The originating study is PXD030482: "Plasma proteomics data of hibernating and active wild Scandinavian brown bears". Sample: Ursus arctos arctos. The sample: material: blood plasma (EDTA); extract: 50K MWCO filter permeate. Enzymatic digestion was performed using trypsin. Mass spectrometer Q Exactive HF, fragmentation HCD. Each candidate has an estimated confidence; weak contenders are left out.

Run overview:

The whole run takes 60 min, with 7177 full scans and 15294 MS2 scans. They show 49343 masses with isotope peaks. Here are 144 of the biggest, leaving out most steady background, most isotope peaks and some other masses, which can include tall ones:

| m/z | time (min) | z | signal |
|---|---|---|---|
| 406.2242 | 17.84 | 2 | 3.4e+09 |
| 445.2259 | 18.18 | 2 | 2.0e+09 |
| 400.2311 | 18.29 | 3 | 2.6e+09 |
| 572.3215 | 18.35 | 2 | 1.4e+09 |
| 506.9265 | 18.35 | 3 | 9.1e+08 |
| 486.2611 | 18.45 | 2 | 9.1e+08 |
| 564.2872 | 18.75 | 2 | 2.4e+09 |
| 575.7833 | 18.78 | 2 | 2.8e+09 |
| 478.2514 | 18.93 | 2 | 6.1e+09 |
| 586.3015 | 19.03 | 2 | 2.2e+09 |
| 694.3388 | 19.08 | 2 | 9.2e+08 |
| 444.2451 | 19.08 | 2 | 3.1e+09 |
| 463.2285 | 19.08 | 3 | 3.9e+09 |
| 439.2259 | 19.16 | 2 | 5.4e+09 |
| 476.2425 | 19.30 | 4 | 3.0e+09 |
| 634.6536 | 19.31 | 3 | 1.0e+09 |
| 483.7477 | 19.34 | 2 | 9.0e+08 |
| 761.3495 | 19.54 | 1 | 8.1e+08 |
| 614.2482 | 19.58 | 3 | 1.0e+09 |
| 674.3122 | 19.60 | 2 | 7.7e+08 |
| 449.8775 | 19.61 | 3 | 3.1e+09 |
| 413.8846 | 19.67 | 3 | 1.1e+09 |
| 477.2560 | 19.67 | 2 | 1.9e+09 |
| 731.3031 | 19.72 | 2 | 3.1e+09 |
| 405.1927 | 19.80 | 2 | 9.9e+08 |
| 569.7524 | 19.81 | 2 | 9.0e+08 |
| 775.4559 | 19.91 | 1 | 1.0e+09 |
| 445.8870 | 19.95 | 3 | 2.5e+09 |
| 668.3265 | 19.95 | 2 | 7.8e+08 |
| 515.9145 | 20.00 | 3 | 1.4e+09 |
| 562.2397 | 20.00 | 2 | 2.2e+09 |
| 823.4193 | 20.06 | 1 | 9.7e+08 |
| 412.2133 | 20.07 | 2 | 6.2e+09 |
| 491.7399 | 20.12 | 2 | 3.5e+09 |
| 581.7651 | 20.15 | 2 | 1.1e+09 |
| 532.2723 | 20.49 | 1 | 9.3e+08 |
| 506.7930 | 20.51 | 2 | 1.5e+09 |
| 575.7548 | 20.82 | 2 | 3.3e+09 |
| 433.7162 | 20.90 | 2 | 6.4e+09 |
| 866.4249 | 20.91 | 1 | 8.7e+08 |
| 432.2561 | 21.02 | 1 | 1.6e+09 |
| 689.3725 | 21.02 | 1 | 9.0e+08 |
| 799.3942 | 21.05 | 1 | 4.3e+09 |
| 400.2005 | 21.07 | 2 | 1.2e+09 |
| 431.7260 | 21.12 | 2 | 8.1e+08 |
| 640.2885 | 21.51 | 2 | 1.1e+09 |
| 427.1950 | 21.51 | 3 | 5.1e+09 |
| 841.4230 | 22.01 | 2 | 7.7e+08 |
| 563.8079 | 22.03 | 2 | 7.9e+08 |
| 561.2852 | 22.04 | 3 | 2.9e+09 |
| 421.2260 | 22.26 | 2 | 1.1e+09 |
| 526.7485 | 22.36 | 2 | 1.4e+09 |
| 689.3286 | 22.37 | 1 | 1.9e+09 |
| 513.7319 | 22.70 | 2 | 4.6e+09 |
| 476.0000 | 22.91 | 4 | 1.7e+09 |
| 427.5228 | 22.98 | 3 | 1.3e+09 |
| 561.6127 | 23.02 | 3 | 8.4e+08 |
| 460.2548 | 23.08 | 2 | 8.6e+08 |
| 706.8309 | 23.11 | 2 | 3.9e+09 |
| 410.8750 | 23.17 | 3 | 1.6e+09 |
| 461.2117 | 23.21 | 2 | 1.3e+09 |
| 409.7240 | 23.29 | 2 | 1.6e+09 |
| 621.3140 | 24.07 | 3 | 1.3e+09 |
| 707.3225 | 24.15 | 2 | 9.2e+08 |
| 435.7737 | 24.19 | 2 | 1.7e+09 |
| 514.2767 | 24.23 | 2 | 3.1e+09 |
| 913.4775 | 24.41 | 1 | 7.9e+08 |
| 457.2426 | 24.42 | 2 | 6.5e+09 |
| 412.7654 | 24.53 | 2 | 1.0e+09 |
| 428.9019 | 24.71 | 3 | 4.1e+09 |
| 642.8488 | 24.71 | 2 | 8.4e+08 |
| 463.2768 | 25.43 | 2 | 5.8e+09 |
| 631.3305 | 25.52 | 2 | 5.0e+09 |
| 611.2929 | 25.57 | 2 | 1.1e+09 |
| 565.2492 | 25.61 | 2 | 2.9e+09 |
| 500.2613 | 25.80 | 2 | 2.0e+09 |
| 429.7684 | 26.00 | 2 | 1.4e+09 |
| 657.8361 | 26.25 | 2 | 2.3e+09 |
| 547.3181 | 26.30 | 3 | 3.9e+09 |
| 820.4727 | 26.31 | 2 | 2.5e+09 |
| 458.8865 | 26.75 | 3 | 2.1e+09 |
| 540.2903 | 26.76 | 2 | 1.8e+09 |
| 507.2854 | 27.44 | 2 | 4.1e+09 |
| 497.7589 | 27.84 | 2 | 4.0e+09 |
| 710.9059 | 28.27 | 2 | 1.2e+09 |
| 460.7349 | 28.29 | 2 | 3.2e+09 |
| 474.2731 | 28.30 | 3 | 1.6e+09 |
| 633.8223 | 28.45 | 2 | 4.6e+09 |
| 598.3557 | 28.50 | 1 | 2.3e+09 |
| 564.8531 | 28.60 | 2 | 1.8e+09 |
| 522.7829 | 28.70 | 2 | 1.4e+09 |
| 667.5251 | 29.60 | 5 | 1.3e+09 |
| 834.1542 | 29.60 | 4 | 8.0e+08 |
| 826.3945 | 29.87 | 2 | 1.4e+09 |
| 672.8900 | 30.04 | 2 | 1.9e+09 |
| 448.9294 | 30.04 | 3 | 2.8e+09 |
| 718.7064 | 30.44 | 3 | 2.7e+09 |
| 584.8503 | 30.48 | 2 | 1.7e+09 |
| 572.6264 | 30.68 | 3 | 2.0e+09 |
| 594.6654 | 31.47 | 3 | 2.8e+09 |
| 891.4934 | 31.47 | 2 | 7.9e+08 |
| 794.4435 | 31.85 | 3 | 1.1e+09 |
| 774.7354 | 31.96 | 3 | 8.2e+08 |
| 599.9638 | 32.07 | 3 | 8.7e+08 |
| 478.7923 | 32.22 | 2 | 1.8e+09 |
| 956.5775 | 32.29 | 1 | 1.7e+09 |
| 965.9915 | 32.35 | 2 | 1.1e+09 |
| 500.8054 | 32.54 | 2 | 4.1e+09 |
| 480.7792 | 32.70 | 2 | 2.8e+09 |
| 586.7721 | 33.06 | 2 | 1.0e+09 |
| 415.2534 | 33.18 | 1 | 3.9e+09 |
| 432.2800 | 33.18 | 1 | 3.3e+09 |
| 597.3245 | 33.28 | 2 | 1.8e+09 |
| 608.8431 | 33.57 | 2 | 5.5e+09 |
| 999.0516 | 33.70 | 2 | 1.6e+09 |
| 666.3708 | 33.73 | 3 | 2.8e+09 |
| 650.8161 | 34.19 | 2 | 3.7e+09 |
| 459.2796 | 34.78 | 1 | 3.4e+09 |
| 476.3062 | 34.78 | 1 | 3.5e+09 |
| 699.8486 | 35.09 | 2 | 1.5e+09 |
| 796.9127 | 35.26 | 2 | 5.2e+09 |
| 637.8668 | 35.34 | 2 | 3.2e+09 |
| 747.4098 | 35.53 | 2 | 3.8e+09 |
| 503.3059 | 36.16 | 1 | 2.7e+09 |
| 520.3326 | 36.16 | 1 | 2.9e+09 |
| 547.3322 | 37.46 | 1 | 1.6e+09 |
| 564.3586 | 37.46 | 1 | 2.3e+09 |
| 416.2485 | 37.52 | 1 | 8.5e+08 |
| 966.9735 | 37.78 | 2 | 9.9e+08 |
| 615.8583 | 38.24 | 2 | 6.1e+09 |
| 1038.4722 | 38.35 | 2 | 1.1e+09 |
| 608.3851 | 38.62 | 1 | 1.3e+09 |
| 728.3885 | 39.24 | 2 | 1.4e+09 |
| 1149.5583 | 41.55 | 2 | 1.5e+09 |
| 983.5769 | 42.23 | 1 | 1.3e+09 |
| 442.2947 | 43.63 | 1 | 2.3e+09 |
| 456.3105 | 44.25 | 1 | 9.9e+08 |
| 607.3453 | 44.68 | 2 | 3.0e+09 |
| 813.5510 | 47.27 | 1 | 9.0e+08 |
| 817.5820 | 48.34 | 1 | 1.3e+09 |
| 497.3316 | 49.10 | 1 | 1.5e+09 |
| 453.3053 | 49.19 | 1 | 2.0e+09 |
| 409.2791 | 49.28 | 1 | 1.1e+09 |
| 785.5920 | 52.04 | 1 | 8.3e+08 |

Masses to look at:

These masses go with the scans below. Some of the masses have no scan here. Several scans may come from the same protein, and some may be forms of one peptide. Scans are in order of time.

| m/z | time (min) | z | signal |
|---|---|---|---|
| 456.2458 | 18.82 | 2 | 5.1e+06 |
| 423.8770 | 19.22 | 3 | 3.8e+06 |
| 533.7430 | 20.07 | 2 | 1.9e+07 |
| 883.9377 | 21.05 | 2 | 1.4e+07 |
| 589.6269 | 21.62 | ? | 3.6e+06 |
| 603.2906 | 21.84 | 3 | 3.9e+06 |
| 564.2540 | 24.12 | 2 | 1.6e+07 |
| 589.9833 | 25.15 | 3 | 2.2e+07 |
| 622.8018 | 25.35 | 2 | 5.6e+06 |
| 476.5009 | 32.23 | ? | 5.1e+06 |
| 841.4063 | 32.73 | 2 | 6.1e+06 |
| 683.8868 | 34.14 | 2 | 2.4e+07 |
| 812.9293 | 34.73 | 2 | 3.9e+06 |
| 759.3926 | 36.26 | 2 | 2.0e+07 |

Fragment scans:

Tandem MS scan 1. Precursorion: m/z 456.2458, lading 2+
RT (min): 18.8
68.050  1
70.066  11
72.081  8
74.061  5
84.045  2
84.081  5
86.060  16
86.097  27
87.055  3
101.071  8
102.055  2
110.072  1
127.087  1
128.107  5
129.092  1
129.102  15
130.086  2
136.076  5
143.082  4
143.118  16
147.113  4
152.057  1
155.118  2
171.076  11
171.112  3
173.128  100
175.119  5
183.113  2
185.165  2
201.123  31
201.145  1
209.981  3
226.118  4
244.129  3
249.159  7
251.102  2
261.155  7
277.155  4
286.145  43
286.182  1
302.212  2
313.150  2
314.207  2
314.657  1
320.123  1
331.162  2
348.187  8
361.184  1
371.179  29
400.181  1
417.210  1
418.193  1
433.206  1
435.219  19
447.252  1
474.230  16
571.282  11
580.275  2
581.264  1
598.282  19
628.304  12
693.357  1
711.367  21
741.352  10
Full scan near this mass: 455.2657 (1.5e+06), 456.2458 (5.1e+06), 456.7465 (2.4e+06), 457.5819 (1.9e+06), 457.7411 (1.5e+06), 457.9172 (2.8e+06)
Peak annotations: 72.081: immonium V; 74.061: a_1; 84.081: immonium K-NH3; 86.097: immonium L/I; 87.055: immonium N; 129.102: y_1-H2O; 130.086: y_1-NH3; 136.076: immonium Y; 147.113: y_1; 173.128: a_2; 183.113: b_2-H2O; 201.123: b_2; 244.129: y_2-NH3; 249.159: int IY-CO; 251.102: int YS; 261.155: y_2; 277.155: int IY; 314.207: b_3; 331.162: y_3-NH3; 348.187: y_3; 417.210: y_4-H2O; 418.193: y_4-NH3; 435.219: y_4; 580.275: y_5-H2O; 598.282: y_5; 693.357: y_6-H2O; 711.367: y_6
Sequence: TVIYSSNK 0.99

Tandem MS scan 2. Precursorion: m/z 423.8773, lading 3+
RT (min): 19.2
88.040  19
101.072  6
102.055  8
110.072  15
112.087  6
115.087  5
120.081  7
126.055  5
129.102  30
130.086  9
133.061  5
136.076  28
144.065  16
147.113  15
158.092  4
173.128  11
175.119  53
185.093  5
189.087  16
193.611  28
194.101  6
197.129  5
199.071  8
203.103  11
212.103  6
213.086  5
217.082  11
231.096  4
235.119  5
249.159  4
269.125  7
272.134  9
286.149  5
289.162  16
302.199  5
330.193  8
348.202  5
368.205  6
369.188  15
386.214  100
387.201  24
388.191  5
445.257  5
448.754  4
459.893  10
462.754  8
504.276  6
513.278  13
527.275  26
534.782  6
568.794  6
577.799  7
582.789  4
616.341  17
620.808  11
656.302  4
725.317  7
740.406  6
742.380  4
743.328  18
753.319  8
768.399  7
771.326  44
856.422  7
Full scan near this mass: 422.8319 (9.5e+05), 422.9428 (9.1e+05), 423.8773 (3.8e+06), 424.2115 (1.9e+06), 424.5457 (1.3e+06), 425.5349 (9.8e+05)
Peak annotations: 88.040: a_1; 102.055: immonium E; 112.087: immonium R-NH3; 158.092: y_1-NH3; 175.119: y_1; 185.093: int PS(fo)-CO; 189.087: a_2; 193.611: y_3++; 199.071: b_2-H2O; 203.103: int TE-CO; 212.103: int PN; 213.086: int PS(fo); 217.082: b_2; 231.096: int TE; 272.134: y_2-NH3; 286.149: int ER; 289.162: y_2; 368.205: y_3-H2O; 369.188: y_3-NH3; 386.214: y_3; 387.201: int TER; 462.754: y_8++; 527.275: y_9++; 568.794: y_10-H2O++; 577.799: y_10++; 743.328: a_7; 753.319: b_7-H2O; 768.399: y_7; 771.326: b_7
Sequence: DTERPS(fo)GIPNR 0.80

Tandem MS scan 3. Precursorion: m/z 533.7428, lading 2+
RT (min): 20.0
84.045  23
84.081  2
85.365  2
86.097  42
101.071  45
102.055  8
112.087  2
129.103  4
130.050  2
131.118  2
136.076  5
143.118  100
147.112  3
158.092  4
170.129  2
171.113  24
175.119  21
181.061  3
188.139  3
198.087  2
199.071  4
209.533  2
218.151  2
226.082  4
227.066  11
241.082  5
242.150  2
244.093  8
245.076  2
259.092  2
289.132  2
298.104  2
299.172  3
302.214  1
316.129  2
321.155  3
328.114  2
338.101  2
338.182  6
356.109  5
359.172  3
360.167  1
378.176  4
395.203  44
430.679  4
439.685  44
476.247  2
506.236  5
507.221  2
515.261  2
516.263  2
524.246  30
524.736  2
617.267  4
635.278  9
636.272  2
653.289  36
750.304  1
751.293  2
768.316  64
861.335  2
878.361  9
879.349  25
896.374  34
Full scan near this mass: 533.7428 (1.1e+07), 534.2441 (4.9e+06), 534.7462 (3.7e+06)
Peak annotations: 84.045: immonium E-H2O; 86.097: immonium L/I; 101.071: immonium Q; 102.055: immonium E; 112.087: immonium R-NH3; 136.076: immonium Y; 143.118: a_2; 158.092: y_1-NH3; 171.113: b_2; 175.119: y_1; 227.066: int DE-H2O; 241.082: int EE-H2O; 242.150: int LQ; 244.093: int QD; 245.076: int DE; 259.092: int EE; 299.172: b_3; 321.155: y_2-NH3; 338.182: y_2; 378.176: y_3-NH3; 395.203: y_3; 439.685: y_7-H2O++; 506.236: y_4-H2O; 507.221: y_4-NH3; 524.246: y_4; 524.736: p-H2O++; 635.278: y_5-H2O; 653.289: y_5; 750.304: y_6-H2O; 751.293: y_6-NH3; 768.316: y_6; 878.361: y_7-H2O; 879.349: y_7-NH3; 896.374: y_7
Sequence: GLQDEEGYR 0.99

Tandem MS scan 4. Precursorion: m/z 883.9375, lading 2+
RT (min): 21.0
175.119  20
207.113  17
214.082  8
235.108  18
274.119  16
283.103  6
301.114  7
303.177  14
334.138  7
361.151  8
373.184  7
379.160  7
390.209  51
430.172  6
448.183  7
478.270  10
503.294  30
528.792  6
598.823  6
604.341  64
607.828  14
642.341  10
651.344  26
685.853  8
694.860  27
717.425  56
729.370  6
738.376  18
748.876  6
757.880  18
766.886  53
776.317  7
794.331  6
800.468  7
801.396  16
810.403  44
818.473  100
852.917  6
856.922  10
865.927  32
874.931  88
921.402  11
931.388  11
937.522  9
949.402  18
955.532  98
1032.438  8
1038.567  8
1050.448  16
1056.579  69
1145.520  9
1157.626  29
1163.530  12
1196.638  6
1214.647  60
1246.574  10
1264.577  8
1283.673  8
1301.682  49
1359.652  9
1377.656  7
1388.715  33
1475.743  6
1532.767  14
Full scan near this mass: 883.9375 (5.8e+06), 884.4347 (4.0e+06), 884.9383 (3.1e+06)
Peak annotations: 175.119: y_1; 207.113: a_2; 235.108: b_2; 274.119: b_3-H2O; 303.177: y_3; 361.151: b_4-H2O; 373.184: y_4-NH3; 379.160: b_4; 390.209: y_4; 448.183: b_5-H2O; 478.270: y_9++; 503.294: y_5; 528.792: y_10++; 598.823: y_12-H2O++; 604.341: y_6; 607.828: y_12++; 642.341: y_13-H2O++; 651.344: y_13++; 685.853: y_14-H2O++; 694.860: y_14++; 717.425: y_7; 729.370: y_15-H2O++; 738.376: y_15++; 757.880: y_16-H2O++; 766.886: y_16++; 794.331: b_9-H2O; 800.468: y_8-H2O; 801.396: y_17-H2O++; 810.403: y_17++; 818.473: y_8; 874.931: p-H2O++; 921.402: a_10; 931.388: b_10-H2O; 937.522: y_9-H2O; 949.402: b_10; 955.532: y_9; 1032.438: b_11-H2O; 1038.567: y_10-H2O; 1050.448: b_11; 1056.579: y_10; 1145.520: b_12-H2O; 1157.626: y_11; 1163.530: b_12; 1196.638: y_12-H2O; 1214.647: y_12; 1246.574: b_13-H2O; 1264.577: b_13; 1283.673: y_13-H2O; 1301.682: y_13; 1359.652: b_14-H2O; 1377.656: b_14; 1388.715: y_14; 1475.743: y_15; 1532.767: y_16
Sequence: FSGSSSGTTHTLTISGAR 0.75

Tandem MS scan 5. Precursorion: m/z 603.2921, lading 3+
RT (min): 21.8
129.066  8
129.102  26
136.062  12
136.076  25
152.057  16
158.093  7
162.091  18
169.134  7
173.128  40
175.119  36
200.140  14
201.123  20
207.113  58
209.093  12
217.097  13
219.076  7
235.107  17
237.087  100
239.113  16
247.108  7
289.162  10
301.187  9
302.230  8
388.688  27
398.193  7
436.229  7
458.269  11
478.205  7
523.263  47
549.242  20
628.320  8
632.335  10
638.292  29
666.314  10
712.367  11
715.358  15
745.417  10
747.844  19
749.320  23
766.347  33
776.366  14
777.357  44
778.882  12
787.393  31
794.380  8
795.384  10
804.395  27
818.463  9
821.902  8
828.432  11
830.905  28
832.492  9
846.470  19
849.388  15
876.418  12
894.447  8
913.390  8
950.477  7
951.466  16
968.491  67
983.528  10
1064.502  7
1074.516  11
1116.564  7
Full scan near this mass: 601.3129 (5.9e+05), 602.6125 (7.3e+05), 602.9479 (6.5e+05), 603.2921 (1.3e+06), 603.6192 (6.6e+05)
Peak annotations: 158.093: y_1-NH3; 175.119: y_1; 207.113: a_2; 217.097: b_2-H2O; 235.107: b_2; 628.320: y_12++; 632.335: y_6; 715.358: y_14++; 745.417: y_7; 778.882: y_16-NH3++; 787.393: y_16++; 821.902: y_17-H2O++; 830.905: y_17++; 846.470: y_8; 983.528: y_9
Sequence: FSGSSSGNTHTLTIS(fo)GAR 0.55 / FSGSSSGNTHTLT(fo)ISGAR 0.30

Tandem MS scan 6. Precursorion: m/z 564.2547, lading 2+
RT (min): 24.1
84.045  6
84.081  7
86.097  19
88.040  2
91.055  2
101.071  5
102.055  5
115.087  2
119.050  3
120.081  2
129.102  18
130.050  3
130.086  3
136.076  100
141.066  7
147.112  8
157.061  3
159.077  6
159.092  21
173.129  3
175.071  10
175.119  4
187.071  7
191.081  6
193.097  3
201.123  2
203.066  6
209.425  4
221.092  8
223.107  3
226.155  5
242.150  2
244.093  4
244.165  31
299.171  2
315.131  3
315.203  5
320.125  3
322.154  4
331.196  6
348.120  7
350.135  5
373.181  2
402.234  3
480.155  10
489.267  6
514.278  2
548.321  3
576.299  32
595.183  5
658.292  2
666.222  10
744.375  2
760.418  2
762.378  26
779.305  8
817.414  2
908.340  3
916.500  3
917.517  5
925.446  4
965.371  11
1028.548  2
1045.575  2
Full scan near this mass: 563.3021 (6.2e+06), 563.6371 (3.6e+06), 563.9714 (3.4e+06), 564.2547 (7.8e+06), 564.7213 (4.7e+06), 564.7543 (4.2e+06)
Peak annotations: 84.081: immonium K-NH3; 88.040: a_1; 129.102: y_1-H2O; 130.086: y_1-NH3; 136.076: immonium Y; 141.066: int SA-H2O; 147.112: y_1; 159.077: int SA; 159.092: immonium W; 175.071: a_2; 203.066: b_2; 226.155: y_2-H2O; 244.165: y_2; 315.203: y_3; 348.120: b_3-H2O; 373.181: y_7-NH3++; 402.234: y_4; 489.267: y_5; 576.299: y_6; 744.375: y_7-H2O; 762.378: y_7; 925.446: y_8
Sequence: DSYWSSSAPK 0.99

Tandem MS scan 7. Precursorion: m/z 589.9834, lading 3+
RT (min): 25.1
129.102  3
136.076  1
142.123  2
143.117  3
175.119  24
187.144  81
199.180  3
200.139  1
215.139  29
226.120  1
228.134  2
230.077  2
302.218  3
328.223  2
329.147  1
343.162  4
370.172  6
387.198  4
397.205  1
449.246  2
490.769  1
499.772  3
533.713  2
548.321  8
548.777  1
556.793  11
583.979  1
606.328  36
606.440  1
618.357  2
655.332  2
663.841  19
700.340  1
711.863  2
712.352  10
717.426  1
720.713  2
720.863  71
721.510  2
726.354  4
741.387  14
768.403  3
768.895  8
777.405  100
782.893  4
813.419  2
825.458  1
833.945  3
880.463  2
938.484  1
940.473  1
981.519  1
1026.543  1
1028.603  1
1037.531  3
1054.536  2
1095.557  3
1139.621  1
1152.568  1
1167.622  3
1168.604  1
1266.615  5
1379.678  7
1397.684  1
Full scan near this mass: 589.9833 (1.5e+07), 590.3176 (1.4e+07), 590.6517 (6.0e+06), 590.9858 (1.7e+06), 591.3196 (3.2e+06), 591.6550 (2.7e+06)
Peak annotations: 175.119: y_1; 187.144: a_2; 200.139: int IN-CO; 215.139: b_2; 228.134: int IN; 230.077: int ND; 328.223: b_3; 329.147: int NDV; 343.162: int IND; 370.172: y_3-NH3; 387.198: y_3; 449.246: y_8++; 490.769: y_9-H2O++; 499.772: y_9++; 556.793: y_10++; 583.979: p-H2O+++; 606.328: b_11++; 655.332: y_12-NH3++; 663.841: y_12++; 711.863: y_13-H2O++; 712.352: y_13-NH3++; 720.863: y_13++; 741.387: y_7; 768.403: y_14-H2O++; 768.895: y_14-NH3++; 777.405: y_14++; 833.945: y_15++; 880.463: y_8-NH3; 981.519: y_9-NH3; 1095.557: y_10-NH3
Sequence: TLINDVNTRPSGIPDR 0.75

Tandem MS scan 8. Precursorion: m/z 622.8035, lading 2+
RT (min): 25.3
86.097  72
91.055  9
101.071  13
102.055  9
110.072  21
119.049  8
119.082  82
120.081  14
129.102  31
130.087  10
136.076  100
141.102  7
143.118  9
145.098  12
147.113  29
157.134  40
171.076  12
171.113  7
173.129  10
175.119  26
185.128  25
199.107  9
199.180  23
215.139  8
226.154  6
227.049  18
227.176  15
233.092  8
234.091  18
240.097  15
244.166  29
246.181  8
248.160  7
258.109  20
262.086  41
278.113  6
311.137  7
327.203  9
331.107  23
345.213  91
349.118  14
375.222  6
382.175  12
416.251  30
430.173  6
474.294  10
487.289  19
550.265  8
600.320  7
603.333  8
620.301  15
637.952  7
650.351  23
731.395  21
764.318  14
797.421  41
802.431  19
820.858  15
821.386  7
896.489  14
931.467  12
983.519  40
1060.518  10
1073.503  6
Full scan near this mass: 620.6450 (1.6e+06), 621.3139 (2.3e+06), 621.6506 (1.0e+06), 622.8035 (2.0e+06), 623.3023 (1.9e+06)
Peak annotations: 120.081: immonium F; 129.102: y_1-H2O; 130.087: y_1-NH3; 136.076: immonium Y; 147.113: y_1; 171.113: int PT-CO; 199.107: int PT; 234.091: a_2; 248.160: y_2; 262.086: b_2; 311.137: int FY; 327.203: y_3-H2O; 331.107: b_3-H2O; 345.213: y_3; 349.118: b_3; 382.175: int FYA; 416.251: y_4; 430.173: b_4-H2O; 487.289: y_5; 650.351: y_6; 797.421: y_7; 896.489: y_8; 983.519: y_9
Sequence: TC(cam)SVFYAAPTK 0.99

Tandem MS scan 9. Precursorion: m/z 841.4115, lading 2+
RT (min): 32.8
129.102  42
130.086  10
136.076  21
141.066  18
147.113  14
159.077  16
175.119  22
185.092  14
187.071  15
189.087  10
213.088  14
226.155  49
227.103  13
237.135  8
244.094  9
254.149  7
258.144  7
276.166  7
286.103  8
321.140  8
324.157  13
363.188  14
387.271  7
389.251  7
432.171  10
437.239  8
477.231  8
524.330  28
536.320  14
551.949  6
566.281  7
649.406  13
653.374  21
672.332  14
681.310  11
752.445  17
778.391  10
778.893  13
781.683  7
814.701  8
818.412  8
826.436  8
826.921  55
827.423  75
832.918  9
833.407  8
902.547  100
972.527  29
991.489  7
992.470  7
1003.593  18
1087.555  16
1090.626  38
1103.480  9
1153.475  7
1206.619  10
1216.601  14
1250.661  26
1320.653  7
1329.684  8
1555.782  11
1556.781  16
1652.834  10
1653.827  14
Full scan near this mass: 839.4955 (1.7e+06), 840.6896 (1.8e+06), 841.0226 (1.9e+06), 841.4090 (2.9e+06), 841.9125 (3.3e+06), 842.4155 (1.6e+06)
Peak annotations: 175.119: y_1; 189.087: b_2; 254.149: int PGV; 276.166: y_2; 286.103: b_3-H2O; 389.251: y_3; 432.171: b_4; 536.320: y_4; 649.406: y_5; 902.547: y_8; 1003.593: y_9; 1090.626: y_10; 1250.661: y_11
Sequence: TSDQC(cam)STPGVIFLTR 0.99

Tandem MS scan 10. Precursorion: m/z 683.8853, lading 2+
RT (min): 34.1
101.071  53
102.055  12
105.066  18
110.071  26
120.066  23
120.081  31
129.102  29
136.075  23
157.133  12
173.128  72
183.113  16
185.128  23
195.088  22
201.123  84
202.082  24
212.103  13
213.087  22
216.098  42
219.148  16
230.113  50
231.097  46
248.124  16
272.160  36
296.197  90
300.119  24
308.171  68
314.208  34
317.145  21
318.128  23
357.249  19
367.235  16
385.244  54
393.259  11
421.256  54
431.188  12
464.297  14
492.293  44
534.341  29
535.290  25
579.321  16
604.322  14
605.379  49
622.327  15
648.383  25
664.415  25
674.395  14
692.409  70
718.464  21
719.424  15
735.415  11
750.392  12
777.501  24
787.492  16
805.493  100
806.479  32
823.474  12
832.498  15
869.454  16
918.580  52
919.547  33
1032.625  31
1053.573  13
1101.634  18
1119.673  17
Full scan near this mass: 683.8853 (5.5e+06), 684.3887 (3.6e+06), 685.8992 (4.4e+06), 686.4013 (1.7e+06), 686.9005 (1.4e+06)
Peak annotations: 101.071: immonium Q; 102.055: y_1-H2O; 110.071: immonium H; 120.066: y_1; 157.133: int LA-CO; 173.128: a_2; 183.113: b_2-H2O; 185.128: int LA; 195.088: int GH; 201.123: b_2; 202.082: int NS; 216.098: int SQ; 230.113: y_2-H2O; 231.097: y_2-NH3; 248.124: y_2; 272.160: int SLA; 296.197: b_3-H2O; 308.171: int IGH; 314.208: b_3; 317.145: y_3-H2O; 318.128: y_3-NH3; 357.249: a_4; 367.235: b_4-H2O; 385.244: b_4; 421.256: int IGHL; 431.188: y_4-H2O; 664.415: a_7; 674.395: b_7-H2O; 692.409: b_7; 777.501: a_8; 787.492: b_8-H2O; 805.493: b_8; 869.454: y_8; 918.580: b_9; 1032.625: b_10; 1053.573: y_10; 1101.634: b_11-H2O
Sequence: LSLAIGHLINSQT 0.99

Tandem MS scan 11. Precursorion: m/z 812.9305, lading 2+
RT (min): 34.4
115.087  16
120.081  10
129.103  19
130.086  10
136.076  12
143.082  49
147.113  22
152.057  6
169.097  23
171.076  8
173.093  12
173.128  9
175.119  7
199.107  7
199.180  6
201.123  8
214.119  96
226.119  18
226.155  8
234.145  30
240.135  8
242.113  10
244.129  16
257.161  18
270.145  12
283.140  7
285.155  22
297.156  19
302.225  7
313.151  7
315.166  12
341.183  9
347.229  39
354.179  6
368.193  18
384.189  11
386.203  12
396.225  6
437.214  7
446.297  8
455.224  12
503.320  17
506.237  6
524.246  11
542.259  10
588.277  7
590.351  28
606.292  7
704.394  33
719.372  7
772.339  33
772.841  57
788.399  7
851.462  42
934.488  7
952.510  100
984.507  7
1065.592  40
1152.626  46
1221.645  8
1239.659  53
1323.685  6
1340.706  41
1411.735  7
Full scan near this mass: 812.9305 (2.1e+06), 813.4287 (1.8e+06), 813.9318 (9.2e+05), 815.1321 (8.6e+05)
Peak annotations: 175.119: y_1; 199.180: a_2; 455.224: b_4-H2O; 542.259: b_5-H2O; 934.488: y_8-H2O; 952.510: y_8; 1065.592: b_10; 1152.626: y_10
Sequence: LIMDSLHIAAQEQR 0.50

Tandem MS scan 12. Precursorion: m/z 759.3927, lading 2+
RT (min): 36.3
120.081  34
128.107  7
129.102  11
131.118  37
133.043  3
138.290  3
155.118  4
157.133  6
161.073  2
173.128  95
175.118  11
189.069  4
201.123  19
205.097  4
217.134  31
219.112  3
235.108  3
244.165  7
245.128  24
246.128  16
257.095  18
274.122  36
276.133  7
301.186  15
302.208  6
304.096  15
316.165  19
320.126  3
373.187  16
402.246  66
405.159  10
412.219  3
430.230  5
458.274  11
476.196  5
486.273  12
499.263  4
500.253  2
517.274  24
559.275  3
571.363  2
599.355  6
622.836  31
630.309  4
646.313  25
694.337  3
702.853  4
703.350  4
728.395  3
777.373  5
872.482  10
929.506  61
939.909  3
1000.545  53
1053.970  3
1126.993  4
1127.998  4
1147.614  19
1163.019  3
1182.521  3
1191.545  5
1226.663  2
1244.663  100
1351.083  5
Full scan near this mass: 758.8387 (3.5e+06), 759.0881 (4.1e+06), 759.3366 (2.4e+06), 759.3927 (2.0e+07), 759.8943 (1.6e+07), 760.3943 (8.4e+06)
Peak annotations: 120.081: immonium F; 133.043: immonium C(cam); 175.118: y_1; 217.134: int PF-CO; 219.112: int FA; 245.128: int PF; 246.128: a_2; 274.122: b_2; 276.133: int FAG; 316.165: int PFA; 373.187: int PFAG; 402.246: y_4; 405.159: int C(cam)PF; 476.196: int C(cam)PFA; 486.273: int PFAGI; 500.253: y_5-NH3; 517.274: y_5; 599.355: int PFAGIL; 622.836: y_12++; 694.337: y_13-NH3++; 702.853: y_13++; 703.350: y_13++ iso1; 929.506: y_9; 1000.545: y_10; 1147.614: y_11; 1226.663: y_12-H2O; 1244.663: y_12
Sequence: IC(cam)PFAGILEN(deam)GAVR 0.99

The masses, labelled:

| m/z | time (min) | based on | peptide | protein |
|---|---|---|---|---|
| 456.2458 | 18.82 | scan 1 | TVIYSSNK | Ig-like domain-containing protein (A0A452RJH1) |
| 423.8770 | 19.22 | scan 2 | DTERPS(fo)GIPNR (uncertain) | Ig-like domain-containing protein (A0A452SXG8), if the peptide is right |
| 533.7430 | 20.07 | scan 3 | GLQDEEGYR | C4A |
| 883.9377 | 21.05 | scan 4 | FSGSSSGTTHTLTISGAR (uncertain) | - |
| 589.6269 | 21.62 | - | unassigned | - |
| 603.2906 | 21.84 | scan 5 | FSGSSSGNTHTLTIS(fo)GAR (site uncertain) | Ig-like domain-containing protein (A0A452SXG8) |
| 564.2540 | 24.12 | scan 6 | DSYWSSSAPK | Apolipoprotein R-like (A0A452VN65) |
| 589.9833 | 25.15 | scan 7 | TLINDVNTRPSGIPDR (uncertain) | - |
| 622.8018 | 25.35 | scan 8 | TC(cam)SVFYAAPTK | C4A |
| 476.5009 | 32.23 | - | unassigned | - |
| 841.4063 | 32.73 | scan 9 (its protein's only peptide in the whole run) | TSDQC(cam)STPGVIFLTR | Chemokine interleukin-8-like domain-containing protein (A0A452QK33) (rests on one peptide) |
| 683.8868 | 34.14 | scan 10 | LSLAIGHLINSQT | Apolipoprotein R-like (A0A452VN65) |
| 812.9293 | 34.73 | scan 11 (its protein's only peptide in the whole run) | LIMDSLHIAAQEQR (uncertain) | MFN2, if the peptide is right (rests on one peptide) |
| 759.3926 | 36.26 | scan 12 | IC(cam)PFAGILEN(deam)GAVR | APOH |

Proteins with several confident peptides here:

- Scans 3 and 8: 2 peptides of Complement C4-A isoform X1 (C4A, A0A8M1H0V4, Ursus maritimus). These scans cover residues 1563-1573 and 1603-1611 of its 1742 residues.
- Scans 6 and 10: 2 peptides of Apolipoprotein R-like (LOC103657662, A0A452VN65, Ursus maritimus). These scans cover residues 121-130 and 225-237 of its 237 residues.